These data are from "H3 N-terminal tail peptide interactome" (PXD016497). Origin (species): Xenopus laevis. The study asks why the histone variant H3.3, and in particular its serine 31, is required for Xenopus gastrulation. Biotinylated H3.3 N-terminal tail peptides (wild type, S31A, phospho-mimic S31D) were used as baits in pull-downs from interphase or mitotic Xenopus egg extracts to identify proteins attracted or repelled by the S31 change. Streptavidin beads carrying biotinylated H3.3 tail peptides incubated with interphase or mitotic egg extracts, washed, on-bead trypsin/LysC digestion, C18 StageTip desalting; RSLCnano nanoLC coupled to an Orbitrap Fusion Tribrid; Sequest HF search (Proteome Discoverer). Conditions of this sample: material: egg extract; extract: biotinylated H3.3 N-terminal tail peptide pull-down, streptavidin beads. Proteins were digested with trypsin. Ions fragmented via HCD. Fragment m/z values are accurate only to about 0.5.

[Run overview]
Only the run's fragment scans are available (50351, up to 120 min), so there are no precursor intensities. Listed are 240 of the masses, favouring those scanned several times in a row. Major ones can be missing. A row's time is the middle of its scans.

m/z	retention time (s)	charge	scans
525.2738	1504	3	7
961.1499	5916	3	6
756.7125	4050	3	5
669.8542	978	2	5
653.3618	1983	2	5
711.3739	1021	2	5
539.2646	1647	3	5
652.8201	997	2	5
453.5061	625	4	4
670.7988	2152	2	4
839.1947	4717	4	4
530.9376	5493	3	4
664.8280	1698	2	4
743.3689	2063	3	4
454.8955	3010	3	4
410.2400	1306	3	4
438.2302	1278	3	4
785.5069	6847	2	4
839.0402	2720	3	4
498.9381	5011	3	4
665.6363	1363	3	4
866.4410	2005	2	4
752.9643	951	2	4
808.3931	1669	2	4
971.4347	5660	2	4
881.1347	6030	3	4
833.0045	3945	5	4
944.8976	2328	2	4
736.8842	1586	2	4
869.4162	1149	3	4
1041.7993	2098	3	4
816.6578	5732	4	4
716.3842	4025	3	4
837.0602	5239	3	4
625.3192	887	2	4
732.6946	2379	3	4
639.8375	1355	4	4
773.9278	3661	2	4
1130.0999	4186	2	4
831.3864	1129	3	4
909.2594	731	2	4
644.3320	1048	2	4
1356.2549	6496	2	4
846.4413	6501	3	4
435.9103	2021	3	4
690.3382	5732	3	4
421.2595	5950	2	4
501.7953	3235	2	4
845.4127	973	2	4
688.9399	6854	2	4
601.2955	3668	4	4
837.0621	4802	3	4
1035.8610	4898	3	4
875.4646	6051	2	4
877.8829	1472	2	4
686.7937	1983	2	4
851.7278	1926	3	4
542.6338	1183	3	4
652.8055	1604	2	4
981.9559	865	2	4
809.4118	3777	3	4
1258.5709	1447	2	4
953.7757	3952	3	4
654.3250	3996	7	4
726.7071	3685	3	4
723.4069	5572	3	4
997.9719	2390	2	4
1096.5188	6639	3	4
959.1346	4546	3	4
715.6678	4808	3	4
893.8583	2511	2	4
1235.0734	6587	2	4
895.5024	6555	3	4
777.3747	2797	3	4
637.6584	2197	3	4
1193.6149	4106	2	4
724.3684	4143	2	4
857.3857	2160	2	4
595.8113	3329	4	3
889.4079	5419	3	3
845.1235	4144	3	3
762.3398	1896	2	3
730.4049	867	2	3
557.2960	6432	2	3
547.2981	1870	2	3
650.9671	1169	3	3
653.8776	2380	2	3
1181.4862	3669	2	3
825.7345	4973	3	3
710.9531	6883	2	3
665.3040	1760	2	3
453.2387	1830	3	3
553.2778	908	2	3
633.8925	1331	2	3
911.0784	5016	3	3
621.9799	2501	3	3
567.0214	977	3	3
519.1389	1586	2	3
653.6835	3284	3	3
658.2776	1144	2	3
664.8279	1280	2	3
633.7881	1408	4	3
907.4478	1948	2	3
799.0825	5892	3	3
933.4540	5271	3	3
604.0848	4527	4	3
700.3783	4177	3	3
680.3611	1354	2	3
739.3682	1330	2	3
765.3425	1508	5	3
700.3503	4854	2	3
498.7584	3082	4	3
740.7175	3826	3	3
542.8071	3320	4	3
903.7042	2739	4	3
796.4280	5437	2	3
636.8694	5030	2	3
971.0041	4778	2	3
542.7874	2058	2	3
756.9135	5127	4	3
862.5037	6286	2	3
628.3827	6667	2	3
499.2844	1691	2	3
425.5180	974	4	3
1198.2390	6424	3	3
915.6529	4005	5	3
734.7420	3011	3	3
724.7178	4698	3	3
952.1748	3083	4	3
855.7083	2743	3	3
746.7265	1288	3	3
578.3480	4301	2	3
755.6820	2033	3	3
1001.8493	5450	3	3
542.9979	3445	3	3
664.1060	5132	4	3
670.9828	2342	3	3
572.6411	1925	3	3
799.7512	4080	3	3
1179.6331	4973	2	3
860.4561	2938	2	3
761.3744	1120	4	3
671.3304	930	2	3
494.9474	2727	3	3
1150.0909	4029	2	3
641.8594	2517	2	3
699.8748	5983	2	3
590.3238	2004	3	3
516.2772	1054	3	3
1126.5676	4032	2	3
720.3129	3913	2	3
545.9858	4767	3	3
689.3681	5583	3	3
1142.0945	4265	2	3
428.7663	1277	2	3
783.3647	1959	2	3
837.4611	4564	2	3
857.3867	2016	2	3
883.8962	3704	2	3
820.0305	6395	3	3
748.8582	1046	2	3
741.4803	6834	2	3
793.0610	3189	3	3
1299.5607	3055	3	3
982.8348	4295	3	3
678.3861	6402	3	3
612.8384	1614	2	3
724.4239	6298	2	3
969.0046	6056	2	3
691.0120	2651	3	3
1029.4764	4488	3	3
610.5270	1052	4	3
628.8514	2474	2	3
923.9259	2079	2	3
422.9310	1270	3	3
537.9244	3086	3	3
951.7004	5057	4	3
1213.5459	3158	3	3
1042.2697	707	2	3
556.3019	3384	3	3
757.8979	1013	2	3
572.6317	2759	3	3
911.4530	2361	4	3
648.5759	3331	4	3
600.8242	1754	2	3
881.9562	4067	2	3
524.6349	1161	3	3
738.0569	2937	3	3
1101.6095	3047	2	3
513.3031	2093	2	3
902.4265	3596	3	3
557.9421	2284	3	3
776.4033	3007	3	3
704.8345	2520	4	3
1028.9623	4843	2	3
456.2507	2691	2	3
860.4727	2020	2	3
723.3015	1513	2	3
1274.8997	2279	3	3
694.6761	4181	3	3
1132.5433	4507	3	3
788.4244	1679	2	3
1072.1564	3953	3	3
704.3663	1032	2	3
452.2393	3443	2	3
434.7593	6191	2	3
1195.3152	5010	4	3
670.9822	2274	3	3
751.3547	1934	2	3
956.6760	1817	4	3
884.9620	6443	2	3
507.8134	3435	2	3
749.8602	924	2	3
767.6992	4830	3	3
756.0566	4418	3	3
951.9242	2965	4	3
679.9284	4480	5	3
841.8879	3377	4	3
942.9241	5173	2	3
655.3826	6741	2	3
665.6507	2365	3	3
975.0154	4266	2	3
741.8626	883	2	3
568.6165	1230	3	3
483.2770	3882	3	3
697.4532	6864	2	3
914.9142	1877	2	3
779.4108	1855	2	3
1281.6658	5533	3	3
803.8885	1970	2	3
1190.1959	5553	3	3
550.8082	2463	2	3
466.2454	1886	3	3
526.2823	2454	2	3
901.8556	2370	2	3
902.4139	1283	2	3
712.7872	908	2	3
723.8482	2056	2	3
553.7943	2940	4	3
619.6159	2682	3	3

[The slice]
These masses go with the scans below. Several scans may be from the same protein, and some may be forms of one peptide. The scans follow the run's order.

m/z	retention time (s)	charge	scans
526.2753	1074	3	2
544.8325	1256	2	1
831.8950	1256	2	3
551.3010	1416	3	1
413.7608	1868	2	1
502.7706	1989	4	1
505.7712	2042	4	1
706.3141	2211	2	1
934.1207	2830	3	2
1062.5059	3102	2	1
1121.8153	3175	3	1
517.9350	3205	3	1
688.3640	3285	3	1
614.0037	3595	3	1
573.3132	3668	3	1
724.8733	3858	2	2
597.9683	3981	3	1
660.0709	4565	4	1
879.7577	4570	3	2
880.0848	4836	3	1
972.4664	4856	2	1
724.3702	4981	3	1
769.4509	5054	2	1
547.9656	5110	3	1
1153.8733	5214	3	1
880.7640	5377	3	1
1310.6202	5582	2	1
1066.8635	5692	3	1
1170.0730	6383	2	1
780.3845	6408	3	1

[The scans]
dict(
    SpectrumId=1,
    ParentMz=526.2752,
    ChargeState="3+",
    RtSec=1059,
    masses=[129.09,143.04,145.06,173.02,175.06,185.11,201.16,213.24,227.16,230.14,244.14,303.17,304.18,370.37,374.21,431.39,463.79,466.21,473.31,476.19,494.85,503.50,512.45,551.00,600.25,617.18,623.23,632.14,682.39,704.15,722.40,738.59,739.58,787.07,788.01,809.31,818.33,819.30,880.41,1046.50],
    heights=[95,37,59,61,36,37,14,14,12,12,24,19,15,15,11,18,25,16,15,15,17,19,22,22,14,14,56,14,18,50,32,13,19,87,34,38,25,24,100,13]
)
Likeliest peptide: VASGCLDINSSVKGAR
Confidence in the match: secure
Not ruled out: -
Source protein: Propionyl-CoA carboxylase beta chain, mitochondrial (pccb.L, Q6P7H8)
Peak identities: {"y14²⁺ or y7": 704.15, "a2": 143.04, "y1": 175.06, "y8": 818.33, "y3": 303.17, "y15²⁺": 739.58, "y4": 431.39, "y9²⁺": 466.21, "y6-NH3": 600.25, "y12²⁺": 632.14, "y6": 617.18, "y10": 1046.50, "a3": 230.14}

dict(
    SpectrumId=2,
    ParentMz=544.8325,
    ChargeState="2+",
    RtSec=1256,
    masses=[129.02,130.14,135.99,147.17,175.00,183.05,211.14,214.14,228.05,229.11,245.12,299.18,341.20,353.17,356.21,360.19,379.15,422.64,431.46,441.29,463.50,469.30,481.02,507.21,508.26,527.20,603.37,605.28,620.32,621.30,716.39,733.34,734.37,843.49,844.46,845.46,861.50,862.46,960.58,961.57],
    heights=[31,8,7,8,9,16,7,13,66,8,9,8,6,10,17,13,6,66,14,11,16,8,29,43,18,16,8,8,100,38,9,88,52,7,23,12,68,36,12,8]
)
Likeliest peptide: GAVQIIFRGK
Confidence in the match: secure
Not ruled out: -
Source protein: Propionyl-CoA carboxylase beta chain, mitochondrial (pccb.L, Q6P7H8)
Peak identities: {"y5": 620.32, "y6": 733.34, "y7": 861.50, "b3": 228.05, "y6 isotope": 734.37, "y4": 507.21, "y5 isotope": 621.30, "y7 isotope": 862.46, "b2": 129.02, "y8²⁺": 481.02, "y7-NH3": 844.46, "y4 isotope": 508.26, "b4": 356.21, "y7²⁺": 431.46, "y3": 360.19, "y8": 960.58, "y7-NH3 isotope": 845.46, "y6-NH3": 716.39, "b5": 469.30, "y1": 147.17, "y5-NH3": 603.37, "y8 isotope": 961.57, "b3-NH3": 211.14, "y7-H2O": 843.49}

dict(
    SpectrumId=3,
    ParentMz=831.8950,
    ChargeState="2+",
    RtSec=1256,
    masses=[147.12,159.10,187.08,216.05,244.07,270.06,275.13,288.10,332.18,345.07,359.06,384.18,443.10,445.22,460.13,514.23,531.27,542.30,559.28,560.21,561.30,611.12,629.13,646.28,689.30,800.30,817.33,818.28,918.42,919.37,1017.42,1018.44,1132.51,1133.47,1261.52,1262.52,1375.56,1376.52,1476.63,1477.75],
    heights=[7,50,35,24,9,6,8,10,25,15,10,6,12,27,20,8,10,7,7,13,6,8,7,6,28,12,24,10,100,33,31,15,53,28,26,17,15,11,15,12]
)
Likeliest peptide: SVTNEDVTQEDLGGAK
Confidence in the match: secure
Not ruled out: -
Source protein: Propionyl-CoA carboxylase beta chain, mitochondrial (pccb.L, Q6P7H8)
Peak identities: {"y9": 918.42, "y11": 1132.51, "a2": 159.10, "b2": 187.08, "y9 isotope": 919.37, "y10": 1017.42, "y7": 689.30, "y11 isotope": 1133.47, "y5": 445.22, "y12": 1261.52, "y4": 332.18, "y8": 817.33, "y9²⁺": 460.13, "y12 isotope": 1262.52, "y13": 1375.56, "y14": 1476.63, "y10 isotope": 1018.44, "y6": 560.21, "y8-NH3": 800.30, "y14 isotope": 1477.75, "y13 isotope": 1376.52, "y8 isotope": 818.28, "b3": 288.10, "b5": 531.27, "b5-NH3": 514.23, "y3": 275.13, "b6-NH3": 629.13, "y6-H2O": 542.30, "y1": 147.12, "y6 isotope": 561.30, "b4-H2O": 384.18, "b6": 646.28, "b3-H2O": 270.06}

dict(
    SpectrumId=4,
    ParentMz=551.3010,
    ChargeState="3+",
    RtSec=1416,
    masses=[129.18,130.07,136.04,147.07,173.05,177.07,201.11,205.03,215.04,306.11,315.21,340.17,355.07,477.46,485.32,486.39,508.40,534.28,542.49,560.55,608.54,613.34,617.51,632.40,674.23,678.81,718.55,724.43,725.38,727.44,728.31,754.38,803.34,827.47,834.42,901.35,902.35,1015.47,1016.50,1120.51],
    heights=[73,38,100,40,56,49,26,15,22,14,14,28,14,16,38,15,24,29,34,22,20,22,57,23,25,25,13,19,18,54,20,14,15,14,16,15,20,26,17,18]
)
Likeliest peptide: GFTILSAEDKDSLKK
Confidence in the match: secure
Not ruled out: -
Source protein: Poly [ADP-ribose] polymerase 1 (parp1, P31669)
Peak identities: {"y1-H2O": 129.18, "y11²⁺": 617.51, "a2": 177.07, "y1": 147.07, "y12²⁺": 674.23, "y9-H2O²⁺": 508.40, "y11-H2O²⁺": 608.54, "y13²⁺": 724.43, "y10": 1120.51, "b2": 205.03, "b3": 306.11, "y6": 718.55}

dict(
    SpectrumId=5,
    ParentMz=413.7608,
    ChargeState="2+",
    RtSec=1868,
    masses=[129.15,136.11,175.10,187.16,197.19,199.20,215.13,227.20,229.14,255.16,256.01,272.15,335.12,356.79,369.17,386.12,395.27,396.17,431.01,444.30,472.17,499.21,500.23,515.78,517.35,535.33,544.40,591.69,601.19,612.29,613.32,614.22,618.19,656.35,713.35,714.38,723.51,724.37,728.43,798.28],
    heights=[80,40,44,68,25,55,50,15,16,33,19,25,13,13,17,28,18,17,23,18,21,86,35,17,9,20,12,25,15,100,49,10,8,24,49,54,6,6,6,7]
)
Likeliest peptide: LTILNPR
Confidence in the match: secure
Not ruled out: -
Source protein: ATP-citrate synthase (acly.L, A0A8J0TTH1)
Peak identities: {"y5": 612.29, "y4": 499.21, "a2": 187.16, "b2": 215.13, "y5 isotope": 613.32, "y6": 713.35, "y1": 175.10, "y4 isotope": 500.23, "y3": 386.12, "b2-H2O": 197.19, "y2": 272.15, "y3-NH3": 369.17}

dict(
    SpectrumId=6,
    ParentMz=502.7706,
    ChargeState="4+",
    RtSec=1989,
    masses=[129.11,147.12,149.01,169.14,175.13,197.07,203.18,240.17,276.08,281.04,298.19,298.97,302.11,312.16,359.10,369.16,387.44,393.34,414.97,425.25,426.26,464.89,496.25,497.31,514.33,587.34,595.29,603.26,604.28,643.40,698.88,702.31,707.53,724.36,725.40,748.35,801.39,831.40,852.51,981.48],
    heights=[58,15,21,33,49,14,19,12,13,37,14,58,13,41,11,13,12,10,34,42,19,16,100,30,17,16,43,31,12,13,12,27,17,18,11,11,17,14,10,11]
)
Likeliest peptide: [Acetyl]-AFKDAGKAPVEQEVAIHR
Confidence in the match: secure
Not ruled out: -
Source protein: a variant or close relative of Small ribosomal subunit protein uS10 (rps20, P23403)
Peak identities: {"y4": 496.25, "y1": 175.13, "y5": 595.29, "y3": 425.25, "y2": 312.16, "y4 isotope": 497.31, "y6": 724.36, "y15-H2O²⁺": 801.39, "b13²⁺": 707.53, "b10²⁺": 514.33, "b9²⁺": 464.89, "b8": 831.40, "y5²⁺": 298.19, "b14-NH3²⁺ or b14-H2O²⁺": 748.35, "y8": 981.48, "y6 isotope": 725.40, "y7": 852.51, "y10³⁺": 393.34}

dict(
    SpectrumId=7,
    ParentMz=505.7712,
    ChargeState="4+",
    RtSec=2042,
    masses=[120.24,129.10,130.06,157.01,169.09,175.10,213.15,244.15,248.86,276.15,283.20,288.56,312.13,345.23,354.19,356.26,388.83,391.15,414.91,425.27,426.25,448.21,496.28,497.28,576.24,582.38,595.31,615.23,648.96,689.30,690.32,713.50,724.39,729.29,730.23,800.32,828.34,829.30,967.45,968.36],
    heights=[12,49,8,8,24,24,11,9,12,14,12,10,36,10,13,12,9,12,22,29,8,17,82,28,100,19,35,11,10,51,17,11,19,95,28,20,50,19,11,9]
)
Likeliest peptide: [Acetyl]-AFKDPGKAPVDQEVAIHR
Confidence in the match: secure
Not ruled out: -
Source protein: Small ribosomal subunit protein uS10 (rps20, P23403)
Peak identities: {"b11-H2O²⁺ or b11-NH3²⁺": 576.24, "y4": 496.28, "y2": 312.13, "y5": 595.31, "y3": 425.27, "y4 isotope": 497.28, "y1": 175.10, "y10²⁺": 582.38, "y6": 724.39, "y9³⁺": 356.26, "y4²⁺": 248.86, "b13²⁺": 713.50, "y8": 967.45, "y3²⁺": 213.15, "b12²⁺": 648.96, "y10³⁺": 388.83, "y8 isotope": 968.36, "y3 isotope": 426.25}

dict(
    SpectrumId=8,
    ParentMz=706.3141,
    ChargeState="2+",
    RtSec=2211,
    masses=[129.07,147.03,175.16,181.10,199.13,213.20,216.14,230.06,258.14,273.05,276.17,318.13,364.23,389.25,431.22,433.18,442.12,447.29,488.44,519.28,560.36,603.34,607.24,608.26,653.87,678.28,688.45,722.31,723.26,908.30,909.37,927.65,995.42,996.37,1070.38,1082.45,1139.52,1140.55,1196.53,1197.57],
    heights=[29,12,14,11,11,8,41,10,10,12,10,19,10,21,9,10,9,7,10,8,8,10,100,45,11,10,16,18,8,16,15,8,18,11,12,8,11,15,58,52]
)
Likeliest peptide: SQGGSSWDPSFTR
Confidence in the match: secure
Not ruled out: -
Source protein: DBIRD complex subunit ZNF326 (znf326, A2RV70)
Peak identities: {"y5": 607.24, "y11": 1196.53, "y11 isotope": 1197.57, "y5 isotope": 608.26, "b2": 216.14, "y6": 722.31, "y8": 995.42, "y7": 908.30, "y1": 175.16, "b3": 273.05, "y10": 1139.52, "y12-H2O²⁺": 653.87, "b2-NH3": 199.13, "y8 isotope": 996.37, "y2": 276.17, "y2-H2O": 258.14, "y6 isotope": 723.26, "y9": 1082.45}

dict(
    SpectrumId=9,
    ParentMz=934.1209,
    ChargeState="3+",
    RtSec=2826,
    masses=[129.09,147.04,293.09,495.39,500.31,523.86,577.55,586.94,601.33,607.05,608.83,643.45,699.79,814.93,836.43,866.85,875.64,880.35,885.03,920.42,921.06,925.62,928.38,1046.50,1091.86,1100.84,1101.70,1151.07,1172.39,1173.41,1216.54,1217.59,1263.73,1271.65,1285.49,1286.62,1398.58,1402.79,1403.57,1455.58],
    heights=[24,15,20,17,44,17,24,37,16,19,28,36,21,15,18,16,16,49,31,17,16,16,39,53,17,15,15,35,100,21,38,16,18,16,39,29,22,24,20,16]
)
Likeliest peptide: RTGYESGEYEILGEGIGMKETPQQK
Confidence in the match: secure
Not ruled out: -
Source protein: Dynactin subunit 2-A (dctn2-a, Q66J30)
Peak identities: {"b10": 1172.39, "y9": 1046.50, "b8": 880.35, "y4": 500.31, "parent-H2O³⁺": 928.38, "b11": 1285.49, "y11": 1216.54, "b10²⁺ or y16³⁺": 586.94, "b11²⁺": 643.45, "b21²⁺": 1151.07, "b11 isotope": 1286.62, "y11²⁺": 608.83, "b12": 1398.58, "b12²⁺": 699.79, "b10 isotope": 1173.41, "b23²⁺": 1263.73, "y9²⁺": 523.86, "y8²⁺": 495.39, "y11 isotope": 1217.59, "y5": 601.33, "b13": 1455.58, "b20²⁺": 1100.84, "y1": 147.04, "y15²⁺": 814.93}

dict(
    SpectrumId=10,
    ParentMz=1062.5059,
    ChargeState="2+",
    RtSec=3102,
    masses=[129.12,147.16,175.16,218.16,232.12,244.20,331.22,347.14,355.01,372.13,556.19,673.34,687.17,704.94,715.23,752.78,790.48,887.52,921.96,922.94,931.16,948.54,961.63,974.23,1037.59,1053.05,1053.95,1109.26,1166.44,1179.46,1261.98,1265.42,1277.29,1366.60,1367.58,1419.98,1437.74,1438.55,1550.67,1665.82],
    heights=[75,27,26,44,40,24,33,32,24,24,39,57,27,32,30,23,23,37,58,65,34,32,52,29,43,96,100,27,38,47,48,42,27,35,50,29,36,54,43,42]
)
Likeliest peptide: AMKENLATVEDNFSNIDGR
Confidence in the match: secure
Not ruled out: -
Source protein: Dynactin subunit 2-A (dctn2-a, Q66J30)
Peak identities: {"parent-H2O²⁺": 1053.95, "y17²⁺": 961.63, "y9": 1037.59, "y14": 1550.67, "y11": 1265.42, "y2": 232.12, "b5-H2O": 556.19, "y10": 1166.44, "y13": 1437.74, "y12": 1366.60, "b3": 331.22, "y3": 347.14, "b6": 687.17, "y1 or a2": 175.16, "y7-H2O": 790.48}

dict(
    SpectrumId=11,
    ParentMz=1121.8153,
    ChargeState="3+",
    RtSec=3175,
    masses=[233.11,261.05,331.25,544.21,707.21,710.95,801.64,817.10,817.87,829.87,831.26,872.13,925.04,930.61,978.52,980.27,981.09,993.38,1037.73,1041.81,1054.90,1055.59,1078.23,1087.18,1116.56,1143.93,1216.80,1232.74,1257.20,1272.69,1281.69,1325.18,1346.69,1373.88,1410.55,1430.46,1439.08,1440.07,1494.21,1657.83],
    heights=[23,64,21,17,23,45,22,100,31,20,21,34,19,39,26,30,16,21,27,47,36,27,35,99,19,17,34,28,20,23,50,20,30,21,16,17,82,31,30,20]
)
Likeliest peptide: MEVQGEEENEDDVVQPDEDCIGVQTEDRR
Confidence in the match: probable
Not ruled out: -
Source protein: Peroxisomal membrane protein PEX14 (pex14.L, A0A8J0T8A1)
Peak identities: {"y14²⁺": 817.10, "y25²⁺": 1439.08, "b2": 261.05, "y12²⁺": 710.95, "y16²⁺": 930.61, "y28³⁺": 1078.23, "y15-H2O²⁺": 872.13, "y21²⁺": 1216.80, "y17²⁺": 980.27, "y9-H2O": 1055.59, "y18²⁺": 1037.73, "a2": 233.11, "y2": 331.25, "y24²⁺": 1410.55}

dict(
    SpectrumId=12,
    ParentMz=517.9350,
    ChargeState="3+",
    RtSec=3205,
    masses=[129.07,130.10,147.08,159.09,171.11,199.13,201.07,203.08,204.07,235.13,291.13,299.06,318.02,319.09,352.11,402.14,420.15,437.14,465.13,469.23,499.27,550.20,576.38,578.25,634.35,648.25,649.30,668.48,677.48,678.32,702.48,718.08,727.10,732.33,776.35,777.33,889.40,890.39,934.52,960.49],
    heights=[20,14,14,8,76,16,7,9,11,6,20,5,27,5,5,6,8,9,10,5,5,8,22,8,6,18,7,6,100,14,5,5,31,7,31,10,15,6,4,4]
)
Likeliest peptide: VVSDDFLKEVESGK
Confidence in the match: secure
Not ruled out: -
Source protein: Poly [ADP-ribose] polymerase 1 (parp1, P31669)
Peak identities: {"y12²⁺": 677.48, "a2": 171.11, "y7 or b7": 776.35, "y13²⁺": 727.10, "y10²⁺": 576.38, "y3": 291.13, "y1-H2O": 129.07, "y6": 648.25, "b2": 199.13, "y8": 889.40, "y1": 147.08, "y2": 204.07, "y4": 420.15, "y6 isotope": 649.30, "y8 isotope": 890.39, "y4-H2O": 402.14}

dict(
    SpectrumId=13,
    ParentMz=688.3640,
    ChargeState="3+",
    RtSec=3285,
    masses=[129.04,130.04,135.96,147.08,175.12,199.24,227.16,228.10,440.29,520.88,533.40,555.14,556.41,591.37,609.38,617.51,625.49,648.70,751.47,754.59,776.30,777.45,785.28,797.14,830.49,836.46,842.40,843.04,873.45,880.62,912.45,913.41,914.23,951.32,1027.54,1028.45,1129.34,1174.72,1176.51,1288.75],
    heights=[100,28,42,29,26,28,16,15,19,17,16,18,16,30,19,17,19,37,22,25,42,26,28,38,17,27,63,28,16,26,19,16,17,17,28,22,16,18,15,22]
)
Likeliest peptide: AANVRVVSDDFLKEVESGK
Confidence in the match: probable
Not ruled out: -
Source protein: Poly [ADP-ribose] polymerase 1 (parp1, P31669)
Peak identities: {"y1-H2O or b3²⁺": 129.04, "y7": 776.30, "b8": 797.14, "y1": 147.08, "b10": 1027.54, "y7 isotope": 777.45, "b10 isotope": 1028.45, "b9": 912.45, "b11": 1174.72}

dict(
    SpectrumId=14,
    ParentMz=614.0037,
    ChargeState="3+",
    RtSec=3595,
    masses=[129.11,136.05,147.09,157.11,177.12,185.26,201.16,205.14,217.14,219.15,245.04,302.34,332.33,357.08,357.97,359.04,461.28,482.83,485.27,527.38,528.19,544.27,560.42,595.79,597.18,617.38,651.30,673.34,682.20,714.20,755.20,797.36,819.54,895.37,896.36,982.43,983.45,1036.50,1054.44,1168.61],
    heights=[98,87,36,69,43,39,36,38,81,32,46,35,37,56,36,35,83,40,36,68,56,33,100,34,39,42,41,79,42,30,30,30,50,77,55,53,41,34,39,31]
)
Likeliest peptide: ALQFHPSADSLLVTAAAK
Confidence in the match: probable
Not ruled out: -
Source protein: Coronin (LOC108701637, A0A1L8EYB5)
Peak identities: {"y6": 560.42, "y1-H2O": 129.11, "y5": 461.28, "y7": 673.34, "a2": 157.11, "b10": 1054.44, "b5": 597.18, "b2": 185.26, "y1": 147.09, "y15-H2O²⁺": 755.20}

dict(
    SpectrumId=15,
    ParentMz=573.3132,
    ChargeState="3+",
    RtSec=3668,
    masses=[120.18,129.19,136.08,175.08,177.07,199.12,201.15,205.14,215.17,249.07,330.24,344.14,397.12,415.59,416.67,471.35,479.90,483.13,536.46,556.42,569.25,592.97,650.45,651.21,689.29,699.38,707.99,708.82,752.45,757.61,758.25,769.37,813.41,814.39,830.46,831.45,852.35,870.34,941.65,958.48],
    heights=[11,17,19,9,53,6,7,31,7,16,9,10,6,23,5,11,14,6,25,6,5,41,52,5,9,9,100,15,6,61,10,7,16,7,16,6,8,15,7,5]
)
Likeliest peptide: GFVDDIIQPSTTRLR
Confidence in the match: secure
Not ruled out: -
Source protein: a variant or close relative of Propionyl-CoA carboxylase beta chain, mitochondrial (pccb.L, Q6P7H8)
Peak identities: {"y12²⁺": 707.99, "y13²⁺": 757.61, "a2": 177.07, "y11²⁺": 650.45, "y10²⁺": 592.97, "b2": 205.14, "y9²⁺": 536.46, "y7²⁺": 415.59, "y7-NH3": 813.41, "y7": 830.46, "b8-H2O": 870.34, "y8²⁺": 479.90, "Imm-F": 120.18, "y1": 175.08, "y7-NH3 isotope": 814.39, "y7 isotope": 831.45, "y8": 958.48}

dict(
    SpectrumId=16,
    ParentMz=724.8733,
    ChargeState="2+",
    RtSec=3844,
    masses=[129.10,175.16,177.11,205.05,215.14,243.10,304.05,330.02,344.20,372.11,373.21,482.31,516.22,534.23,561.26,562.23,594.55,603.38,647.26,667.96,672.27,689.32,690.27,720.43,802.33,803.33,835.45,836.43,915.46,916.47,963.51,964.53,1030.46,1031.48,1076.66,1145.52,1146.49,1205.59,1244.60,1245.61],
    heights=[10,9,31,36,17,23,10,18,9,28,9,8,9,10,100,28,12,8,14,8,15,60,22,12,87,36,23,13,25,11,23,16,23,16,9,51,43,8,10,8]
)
Against scan 15, the neutral mass is about 269.19 Da lighter. Shared peaks include scan 15's b2 and y1. Shifted by that mass: scan 15's y7 to 561.26 (y5 here), y8 to 689.32 (y6 here).
Likeliest peptide: GFVDDIIQPSTTR
Confidence in the match: secure
Not ruled out: -
Source protein: a variant or close relative of Propionyl-CoA carboxylase beta chain, mitochondrial (pccb.L, Q6P7H8)
Peak identities: {"y5": 561.26, "y7": 802.33, "y6": 689.32, "y10": 1145.52, "y10 isotope": 1146.49, "b2": 205.05, "y7 isotope": 803.33, "a2": 177.11, "y5 isotope": 562.23, "y8": 915.46, "y9": 1030.46, "y6 isotope": 690.27, "y9 isotope": 1031.48, "y6-NH3": 672.27, "b6": 647.26, "y8 isotope": 916.47, "b3": 304.05, "b5": 534.23, "y11": 1244.60, "y1": 175.16, "b5-H2O or y9²⁺": 516.22, "y11 isotope": 1245.61}

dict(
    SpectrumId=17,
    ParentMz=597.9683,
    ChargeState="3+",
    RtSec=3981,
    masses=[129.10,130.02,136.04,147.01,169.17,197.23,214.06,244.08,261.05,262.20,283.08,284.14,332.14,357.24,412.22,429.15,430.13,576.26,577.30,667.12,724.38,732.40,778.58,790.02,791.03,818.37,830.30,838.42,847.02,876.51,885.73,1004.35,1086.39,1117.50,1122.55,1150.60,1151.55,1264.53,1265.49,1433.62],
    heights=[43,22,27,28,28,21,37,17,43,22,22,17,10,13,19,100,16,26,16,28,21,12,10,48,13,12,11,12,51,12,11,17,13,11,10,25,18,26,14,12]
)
Likeliest peptide: VNMDNRLMELFPANK
Confidence in the match: secure
Not ruled out: -
Source protein: eIF5-mimic protein 2 (bzw1, Q8AVM7)
Peak identities: {"y4": 429.15, "y14²⁺": 847.02, "y13²⁺": 790.02, "y2": 261.05, "y1-H2O": 129.10, "b2": 214.06, "y11²⁺": 667.12, "y1": 147.01, "y5": 576.26, "y12²⁺": 724.38, "y4-NH3": 412.22, "y2-NH3": 244.08, "y4 isotope": 430.13, "b9-NH3": 1086.39, "y7": 818.37, "y3": 332.14}

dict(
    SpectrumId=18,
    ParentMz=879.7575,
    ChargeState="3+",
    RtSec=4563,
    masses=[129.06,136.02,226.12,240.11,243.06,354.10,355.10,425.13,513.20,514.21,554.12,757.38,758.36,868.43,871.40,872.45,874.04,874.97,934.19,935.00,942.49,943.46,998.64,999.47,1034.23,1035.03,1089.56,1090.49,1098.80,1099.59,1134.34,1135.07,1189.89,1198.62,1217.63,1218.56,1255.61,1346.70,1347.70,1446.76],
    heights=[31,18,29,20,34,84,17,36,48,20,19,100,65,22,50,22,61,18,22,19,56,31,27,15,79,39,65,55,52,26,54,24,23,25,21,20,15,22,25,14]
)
Likeliest peptide: QNQAEAEEEYVEKFANPFPAAVR
Confidence in the match: secure
Not ruled out: -
Source protein: Propionyl-CoA carboxylase beta chain, mitochondrial (pccb.L, Q6P7H8)
Peak identities: {"y7": 757.38, "b3-NH3": 354.10, "y18²⁺": 1034.23, "y10": 1089.56, "parent-H2O³⁺": 874.04, "y9": 942.49, "y10 isotope": 1090.49, "y20²⁺": 1134.34, "y19²⁺": 1098.80, "y8": 871.40, "y5": 513.20, "b4-NH3": 425.13, "b2": 243.06, "y9 isotope": 943.46, "b2-NH3": 226.12, "y17²⁺": 998.64, "y16²⁺": 934.19, "y12": 1346.70, "y8 isotope": 872.45, "y11": 1217.63, "y5 isotope": 514.21, "y11 isotope": 1218.56, "b5-NH3": 554.12, "Imm-Y": 136.02, "b3-NH3 isotope": 355.10}

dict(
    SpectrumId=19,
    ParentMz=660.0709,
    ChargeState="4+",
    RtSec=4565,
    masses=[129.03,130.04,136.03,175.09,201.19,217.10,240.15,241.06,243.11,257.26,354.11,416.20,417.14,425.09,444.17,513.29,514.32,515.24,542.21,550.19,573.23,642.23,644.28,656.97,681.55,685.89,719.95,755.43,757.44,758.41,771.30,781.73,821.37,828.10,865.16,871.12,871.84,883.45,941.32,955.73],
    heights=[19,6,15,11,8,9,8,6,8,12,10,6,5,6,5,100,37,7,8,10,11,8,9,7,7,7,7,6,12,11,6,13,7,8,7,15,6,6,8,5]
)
Same neutral mass as scan 18, in a different charge state and at about the same time. The peaks in common include scan 18's b2, y5 and y7.
Likeliest peptide: QNQAEAEEEYVEKFANPFPAAVR
Confidence in the match: probable
Not ruled out: -
Source protein: Propionyl-CoA carboxylase beta chain, mitochondrial (pccb.L, Q6P7H8)
Peak identities: {"y5": 513.29, "y5 isotope": 514.32, "Imm-Y": 136.03, "y5²⁺": 257.26, "y7": 757.44, "y1": 175.09, "b3-NH3": 354.11, "b6": 642.23, "b16²⁺": 941.32, "b2": 243.11, "b4-NH3": 425.09, "y4": 416.20, "b7": 771.30}

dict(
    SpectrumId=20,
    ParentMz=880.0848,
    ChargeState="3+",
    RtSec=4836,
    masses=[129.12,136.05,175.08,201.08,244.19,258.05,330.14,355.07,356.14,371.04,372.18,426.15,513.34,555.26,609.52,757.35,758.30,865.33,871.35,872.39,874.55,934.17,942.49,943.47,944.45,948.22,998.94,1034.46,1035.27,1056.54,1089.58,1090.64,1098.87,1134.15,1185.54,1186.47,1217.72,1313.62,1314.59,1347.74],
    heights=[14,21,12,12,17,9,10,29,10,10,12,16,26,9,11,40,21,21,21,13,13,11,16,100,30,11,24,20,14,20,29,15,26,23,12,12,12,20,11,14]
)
Against scan 19, this peptide measures about 0.98 Da heavier. The peaks in common include scan 19's y1, y5 and y7.
Likeliest peptide: QN[Deamidated]QAEAEEEYVEKFANPFPAAVR
Confidence in the match: probable
Not ruled out: QNQ[Deamidated]AEAEEEYVEKFANPFPAAVR, outside chance
The site of the modification is ambiguous.
Source protein: Propionyl-CoA carboxylase beta chain, mitochondrial (pccb.L, Q6P7H8)
Peak identities (first sequence): {"y7": 757.35, "y10": 1089.58, "b3-NH3": 355.07, "y19²⁺": 1098.87, "y5": 513.34, "y17²⁺": 998.94, "y20²⁺": 1134.15, "y7 isotope": 758.30, "y8": 871.35, "Imm-Y": 136.05, "y18²⁺": 1034.46, "b2": 244.19, "y9": 942.49, "b4-NH3": 426.15, "y10 isotope": 1090.64, "y8 isotope": 872.39, "y1": 175.08, "b3": 372.18, "y11": 1217.72, "y11²⁺": 609.52, "y16²⁺": 934.17, "b3-NH3 isotope": 356.14, "b5-NH3": 555.26}

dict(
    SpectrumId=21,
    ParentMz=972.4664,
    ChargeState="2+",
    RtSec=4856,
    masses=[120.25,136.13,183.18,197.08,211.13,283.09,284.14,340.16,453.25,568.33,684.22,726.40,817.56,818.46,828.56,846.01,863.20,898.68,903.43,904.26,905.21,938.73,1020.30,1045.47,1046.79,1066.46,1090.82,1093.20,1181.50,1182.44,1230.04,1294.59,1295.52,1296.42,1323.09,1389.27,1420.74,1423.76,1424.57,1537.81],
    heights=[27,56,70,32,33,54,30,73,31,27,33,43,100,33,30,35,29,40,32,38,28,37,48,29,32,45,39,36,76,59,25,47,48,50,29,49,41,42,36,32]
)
Likeliest peptide: FYPLEIDYGQEEDVVK
Confidence in the match: secure
Not ruled out: -
Source protein: Poly [ADP-ribose] polymerase 1 (parp1, P31669)
Peak identities: {"y14²⁺": 817.56, "y10": 1181.50, "y10 isotope": 1182.44, "Imm-Y": 136.13, "a2": 283.09, "y11": 1294.59, "y9": 1066.46, "y12": 1423.76, "y12 isotope": 1424.57, "y8": 903.43}

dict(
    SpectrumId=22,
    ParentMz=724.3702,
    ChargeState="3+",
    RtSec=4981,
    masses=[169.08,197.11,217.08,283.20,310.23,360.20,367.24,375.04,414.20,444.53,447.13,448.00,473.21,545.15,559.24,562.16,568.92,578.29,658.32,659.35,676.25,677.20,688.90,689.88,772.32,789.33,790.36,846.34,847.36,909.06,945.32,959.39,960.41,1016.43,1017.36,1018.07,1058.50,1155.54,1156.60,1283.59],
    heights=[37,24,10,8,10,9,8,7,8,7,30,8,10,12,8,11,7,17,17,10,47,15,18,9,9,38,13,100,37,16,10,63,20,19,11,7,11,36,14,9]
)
Likeliest peptide: IMDQAVMVGAPVIGLNDSGGAR
Confidence in the match: secure
Not ruled out: -
Source protein: Propionyl-CoA carboxylase beta chain, mitochondrial (pccb.L, Q6P7H8)
Peak identities: {"y9": 846.34, "y10": 959.39, "y7": 676.25, "y8 or b7": 789.33, "y9 isotope": 847.36, "y12": 1155.54, "y5": 447.13, "y10 isotope": 960.41, "b10": 1016.43, "y12²⁺": 578.29, "b6": 658.32, "y7 isotope": 677.20, "y12 isotope": 1156.60, "y6-NH3": 545.15, "y11": 1058.50, "y6": 562.16, "b10 isotope": 1017.36, "a2": 217.08, "b9": 945.32, "b9²⁺": 473.21, "y14": 1283.59, "y4 or b3": 360.20, "b7-NH3 or y8-NH3": 772.32, "y5 isotope": 448.00, "b5": 559.24, "b8²⁺": 444.53}

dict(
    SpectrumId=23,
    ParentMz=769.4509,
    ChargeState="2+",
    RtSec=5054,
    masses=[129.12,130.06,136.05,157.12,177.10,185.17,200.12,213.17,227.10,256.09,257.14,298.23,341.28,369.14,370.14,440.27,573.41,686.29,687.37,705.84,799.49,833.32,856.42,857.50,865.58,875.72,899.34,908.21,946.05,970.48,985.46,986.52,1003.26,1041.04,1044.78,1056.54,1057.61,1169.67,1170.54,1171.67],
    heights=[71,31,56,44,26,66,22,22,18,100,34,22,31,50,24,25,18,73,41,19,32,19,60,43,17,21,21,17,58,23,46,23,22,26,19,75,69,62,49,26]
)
Likeliest peptide: AIAIIAEGIPEALTR
Confidence in the match: secure
Not ruled out: -
Source protein: ATP-citrate synthase (acly.L, A0A8J0TTH1)
Peak identities: {"b3": 256.09, "y10": 1056.54, "y6": 686.29, "b2": 185.17, "y11": 1169.67, "y8": 856.42, "b4": 369.14, "y11 isotope": 1170.54, "y9": 985.46, "a2": 157.12, "y6 isotope": 687.37, "y7": 799.49, "y9 isotope": 986.52}

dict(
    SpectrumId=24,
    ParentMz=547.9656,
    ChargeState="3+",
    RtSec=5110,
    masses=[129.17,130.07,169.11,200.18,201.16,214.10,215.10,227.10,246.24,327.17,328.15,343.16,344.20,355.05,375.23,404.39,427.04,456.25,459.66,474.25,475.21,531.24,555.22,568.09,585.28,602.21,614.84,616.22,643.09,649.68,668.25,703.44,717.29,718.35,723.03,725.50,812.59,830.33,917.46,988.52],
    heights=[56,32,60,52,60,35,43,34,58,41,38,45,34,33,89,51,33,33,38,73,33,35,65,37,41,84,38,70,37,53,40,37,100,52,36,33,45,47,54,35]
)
Likeliest peptide: VNLLDVASLDQVEAR
Confidence in the match: secure
Not ruled out: -
Source protein: Dynactin subunit 2-A (dctn2-a, Q66J30) (or a close relative)
Peak identities: {"y6": 717.29, "y3": 375.23, "y5": 602.21, "y4": 474.25, "b5": 555.22, "y2": 246.24, "y8": 917.46, "y6 isotope": 718.35, "y7": 830.33, "b11²⁺ or y5-NH3": 585.28, "b3": 327.17, "y8²⁺": 459.66, "b2": 214.10, "y9": 988.52, "b7 or b14-H2O²⁺": 725.50}

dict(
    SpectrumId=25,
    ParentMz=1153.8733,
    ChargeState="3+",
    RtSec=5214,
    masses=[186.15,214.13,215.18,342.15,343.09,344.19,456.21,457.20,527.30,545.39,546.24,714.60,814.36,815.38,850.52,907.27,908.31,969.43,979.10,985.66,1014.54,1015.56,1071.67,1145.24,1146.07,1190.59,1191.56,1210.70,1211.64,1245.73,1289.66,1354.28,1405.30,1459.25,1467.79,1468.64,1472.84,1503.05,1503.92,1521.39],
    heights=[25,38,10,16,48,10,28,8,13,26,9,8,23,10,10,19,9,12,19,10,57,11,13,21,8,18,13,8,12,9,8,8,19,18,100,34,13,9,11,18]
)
Likeliest peptide: NVELAPEDTAMFDGPLMDSHVSSTTPGDGVITR
Confidence in the match: probable
Not ruled out: -
Source protein: Importin subunit alpha (kpna6.L, Q70PC5)
Peak identities: {"b3": 343.09, "b2": 214.13, "b4": 456.21, "y5": 545.39, "a2": 186.15, "y8": 814.36, "y22²⁺": 1145.24, "y12": 1190.59, "b5": 527.30, "y21²⁺": 1071.67, "y12 isotope": 1191.56, "b9": 969.43, "y8 isotope": 815.38, "y19²⁺": 985.66, "y29²⁺": 1503.05, "y5 isotope": 546.24, "y13": 1289.66, "y23²⁺": 1210.70, "b4 isotope": 457.20, "y26²⁺": 1354.28}

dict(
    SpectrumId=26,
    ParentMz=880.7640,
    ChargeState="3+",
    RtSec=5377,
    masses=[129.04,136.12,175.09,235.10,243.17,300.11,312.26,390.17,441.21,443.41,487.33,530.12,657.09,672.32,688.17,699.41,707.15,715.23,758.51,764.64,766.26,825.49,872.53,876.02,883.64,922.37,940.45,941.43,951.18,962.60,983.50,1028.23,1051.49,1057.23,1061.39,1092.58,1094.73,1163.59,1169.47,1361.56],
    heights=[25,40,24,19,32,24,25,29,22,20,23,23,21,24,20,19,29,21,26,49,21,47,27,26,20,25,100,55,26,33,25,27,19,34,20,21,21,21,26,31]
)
Likeliest peptide: ERISLLLDPGSFAEYDM[Oxidation]FVEHR
Confidence in the match: secure
Not ruled out: -
Source protein: Propionyl-CoA carboxylase beta chain, mitochondrial (pccb.L, Q6P7H8)
Peak identities: {"b8": 940.45, "b8 isotope": 941.43, "b14²⁺": 764.64, "b7": 825.49, "Imm-Y": 136.12, "b8-H2O": 922.37, "y2": 312.26, "y1": 175.09, "b5²⁺": 300.11, "y11³⁺": 487.33, "y3": 441.21, "y10²⁺": 657.09, "b10": 1094.73, "b11-H2O": 1163.59, "b18²⁺": 1051.49}

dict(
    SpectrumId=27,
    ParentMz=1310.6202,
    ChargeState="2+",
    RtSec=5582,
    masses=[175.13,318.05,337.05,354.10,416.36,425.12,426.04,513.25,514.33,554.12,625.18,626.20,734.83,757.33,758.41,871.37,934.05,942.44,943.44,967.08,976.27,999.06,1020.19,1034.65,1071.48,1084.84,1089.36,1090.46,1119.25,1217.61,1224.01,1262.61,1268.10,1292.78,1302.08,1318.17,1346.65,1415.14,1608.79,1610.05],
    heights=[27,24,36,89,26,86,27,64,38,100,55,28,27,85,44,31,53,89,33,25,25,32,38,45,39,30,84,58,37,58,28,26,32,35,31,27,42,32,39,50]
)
Compared with scan 18, the neutral mass is about 17.02 Da lighter. The peaks in common include scan 18's y5, y7, y8, y9, y11, y12 and y16²⁺.
Likeliest peptide: [Gln->pyro-Glu]-QNQAEAEEEYVEKFANPFPAAVR
Confidence in the match: secure
Not ruled out: -
Source protein: Propionyl-CoA carboxylase beta chain, mitochondrial (pccb.L, Q6P7H8)
Peak identities: {"b5": 554.12, "y9": 942.44, "b3": 354.10, "b4": 425.12, "y7": 757.33, "y5": 513.25, "y11": 1217.61, "b6": 625.18, "y16²⁺": 934.05, "y7 isotope": 758.41, "y12": 1346.65, "y14": 1608.79, "y10-H2O": 1071.48, "b3-NH3": 337.05, "y9 isotope": 943.44, "y8": 871.37, "b6 isotope": 626.20, "b22²⁺": 1224.01, "y1": 175.13, "b4 isotope": 426.04, "y4": 416.36}

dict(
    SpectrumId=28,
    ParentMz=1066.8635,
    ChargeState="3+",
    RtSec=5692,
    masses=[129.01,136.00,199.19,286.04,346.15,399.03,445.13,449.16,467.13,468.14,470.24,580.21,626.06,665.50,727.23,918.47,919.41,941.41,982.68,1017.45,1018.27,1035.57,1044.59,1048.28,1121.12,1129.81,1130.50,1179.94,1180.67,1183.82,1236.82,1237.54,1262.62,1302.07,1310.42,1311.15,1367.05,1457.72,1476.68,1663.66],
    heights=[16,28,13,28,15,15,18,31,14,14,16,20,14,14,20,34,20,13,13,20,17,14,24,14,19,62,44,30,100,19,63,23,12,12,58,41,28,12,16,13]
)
Compared with scan 3, this peptide measures about 1535.79 Da heavier. Shared peaks include that scan's y5, y9, y10 and y14.
Likeliest peptide: DTSYLFITGPDVVKSVTNEDVTQEDLGGAK
Confidence in the match: probable
Not ruled out: -
Source protein: Propionyl-CoA carboxylase beta chain, mitochondrial (pccb.L, Q6P7H8)
Peak identities: {"y24²⁺": 1236.82, "y22²⁺": 1129.81, "y25²⁺": 1310.42, "b24-H2O²⁺": 1311.15, "y9": 918.47, "b4-H2O": 449.16, "y23²⁺": 1179.94, "Imm-Y": 136.00, "b3-H2O": 286.04, "y26²⁺": 1367.05, "y9 isotope": 919.41, "b6": 727.23, "y10": 1017.45, "b5": 580.21, "y5": 445.13, "y1-H2O": 129.01, "y14": 1476.68, "b4": 467.13, "b8": 941.41}

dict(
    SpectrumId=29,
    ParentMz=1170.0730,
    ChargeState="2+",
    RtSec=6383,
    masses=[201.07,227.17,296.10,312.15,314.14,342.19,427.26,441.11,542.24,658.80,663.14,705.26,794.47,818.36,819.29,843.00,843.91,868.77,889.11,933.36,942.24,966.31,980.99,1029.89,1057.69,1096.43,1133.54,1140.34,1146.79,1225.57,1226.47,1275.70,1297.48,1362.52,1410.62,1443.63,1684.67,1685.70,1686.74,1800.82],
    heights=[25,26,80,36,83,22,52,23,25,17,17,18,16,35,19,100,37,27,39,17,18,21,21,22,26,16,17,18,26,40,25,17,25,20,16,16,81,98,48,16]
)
Likeliest peptide: ISLLLDPGSFAEYDMFVEHR
Confidence in the match: secure
Not ruled out: -
Source protein: Propionyl-CoA carboxylase beta chain, mitochondrial (pccb.L, Q6P7H8)
Peak identities: {"y14²⁺": 843.00, "y14 isotope": 1685.70, "b3": 314.14, "y14": 1684.67, "b3-H2O": 296.10, "b4": 427.26, "y9": 1225.57, "y2": 312.15, "y6": 818.36, "b2": 201.07, "y9 isotope": 1226.47, "y3": 441.11, "y6 isotope": 819.29, "y7": 933.36, "y11": 1443.63, "y13²⁺": 794.47, "y8": 1096.43}

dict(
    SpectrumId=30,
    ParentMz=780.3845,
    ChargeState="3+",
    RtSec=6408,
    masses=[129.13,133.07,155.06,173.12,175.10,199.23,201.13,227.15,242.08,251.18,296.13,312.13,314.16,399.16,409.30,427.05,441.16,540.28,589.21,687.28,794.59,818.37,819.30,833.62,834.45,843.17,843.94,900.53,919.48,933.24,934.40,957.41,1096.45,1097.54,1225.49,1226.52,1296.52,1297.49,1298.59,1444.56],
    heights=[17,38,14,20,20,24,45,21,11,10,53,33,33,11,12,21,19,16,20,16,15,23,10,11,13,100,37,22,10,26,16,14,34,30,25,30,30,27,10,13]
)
Same neutral mass as scan 29, at another charge and at about the same time. Recurring here: scan 29's y2, y3, y6, y7, y8, y9, y13²⁺ and y14²⁺.
Likeliest peptide: ISLLLDPGSFAEYDMFVEHR
Confidence in the match: secure
Not ruled out: -
Source protein: Propionyl-CoA carboxylase beta chain, mitochondrial (pccb.L, Q6P7H8)
Peak identities: {"y14²⁺": 843.17, "b3-H2O": 296.13, "b2": 201.13, "y8": 1096.45, "b3": 314.16, "y2": 312.13, "y10": 1296.52, "y10 isotope": 1297.49, "y7": 933.24, "y9": 1225.49, "y6": 818.37, "y15²⁺ or b16²⁺": 900.53, "y1": 175.10, "a2": 173.12, "y3": 441.16, "y7 isotope": 934.40, "y4": 540.28, "y5": 687.28, "y13²⁺": 794.59, "y16²⁺": 957.41, "b4-H2O": 409.30, "a4": 399.16, "y6 isotope": 819.30}

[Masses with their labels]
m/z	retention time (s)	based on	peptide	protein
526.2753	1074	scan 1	VASGCLDINSSVKGAR	pccb.L
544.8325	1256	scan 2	GAVQIIFRGK	pccb.L
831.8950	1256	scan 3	SVTNEDVTQEDLGGAK	pccb.L
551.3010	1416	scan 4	GFTILSAEDKDSLKK	parp1
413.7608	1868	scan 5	LTILNPR	acly.L
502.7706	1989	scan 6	[Acetyl]-AFKDAGKAPVEQEVAIHR	a variant or close relative of rps20
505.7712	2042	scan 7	[Acetyl]-AFKDPGKAPVDQEVAIHR	rps20
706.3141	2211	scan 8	SQGGSSWDPSFTR	znf326
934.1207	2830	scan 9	RTGYESGEYEILGEGIGMKETPQQK	dctn2-a
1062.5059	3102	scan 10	AMKENLATVEDNFSNIDGR	dctn2-a
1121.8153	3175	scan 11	MEVQGEEENEDDVVQPDEDCIGVQTEDRR	pex14.L
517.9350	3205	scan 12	VVSDDFLKEVESGK	parp1
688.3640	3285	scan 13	AANVRVVSDDFLKEVESGK	parp1
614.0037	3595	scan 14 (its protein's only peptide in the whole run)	ALQFHPSADSLLVTAAAK	Coronin (A0A1L8EYB5) (rests on one peptide)
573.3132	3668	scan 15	GFVDDIIQPSTTRLR	a variant or close relative of pccb.L
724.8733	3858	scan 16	GFVDDIIQPSTTR	a variant or close relative of pccb.L
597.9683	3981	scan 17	VNMDNRLMELFPANK	bzw1
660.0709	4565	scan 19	QNQAEAEEEYVEKFANPFPAAVR	pccb.L
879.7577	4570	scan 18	QNQAEAEEEYVEKFANPFPAAVR	pccb.L
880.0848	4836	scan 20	QN[Deamidated]QAEAEEEYVEKFANPFPAAVR (site uncertain)	pccb.L
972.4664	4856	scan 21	FYPLEIDYGQEEDVVK	parp1
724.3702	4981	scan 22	IMDQAVMVGAPVIGLNDSGGAR	pccb.L
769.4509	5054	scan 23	AIAIIAEGIPEALTR	acly.L
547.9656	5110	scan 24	VNLLDVASLDQVEAR	dctn2-a (or a close relative)
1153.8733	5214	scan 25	NVELAPEDTAMFDGPLMDSHVSSTTPGDGVITR	kpna6.L
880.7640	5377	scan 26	ERISLLLDPGSFAEYDM[Oxidation]FVEHR	pccb.L
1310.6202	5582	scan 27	[Gln->pyro-Glu]-QNQAEAEEEYVEKFANPFPAAVR	pccb.L
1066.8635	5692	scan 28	DTSYLFITGPDVVKSVTNEDVTQEDLGGAK	pccb.L
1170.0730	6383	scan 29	ISLLLDPGSFAEYDMFVEHR	pccb.L
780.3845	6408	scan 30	ISLLLDPGSFAEYDMFVEHR	pccb.L

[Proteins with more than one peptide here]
- Scans 1, 2, 3, 15, 16, 18, 19, 20, 22, 26, 27, 28, 29 and 30: 10 peptides of Propionyl-CoA carboxylase beta chain, mitochondrial (pccb.L, Q6P7H8) or of its close relatives.
- Scans 4, 12, 13 and 21: 4 peptides of Poly [ADP-ribose] polymerase 1 (parp1, P31669). These scans cover residues 169-183, 432-450 and 621-636 of its 998 residues.
- Scans 5 and 23: 2 peptides of ATP-citrate synthase (acly.L, A0A8J0TTH1). These scans cover residues 266-272 and 594-608 of its 1102 residues.
- Scans 6 and 7: 2 peptides of Small ribosomal subunit protein uS10 (rps20, P23403) or of its close relatives.
- Scans 9, 10 and 24: 3 peptides of Dynactin subunit 2-A (dctn2-a, Q66J30). These scans cover residues 78-102, 270-284 and 379-397 of its 403 residues. 1 of the peptides could also come from a close relative.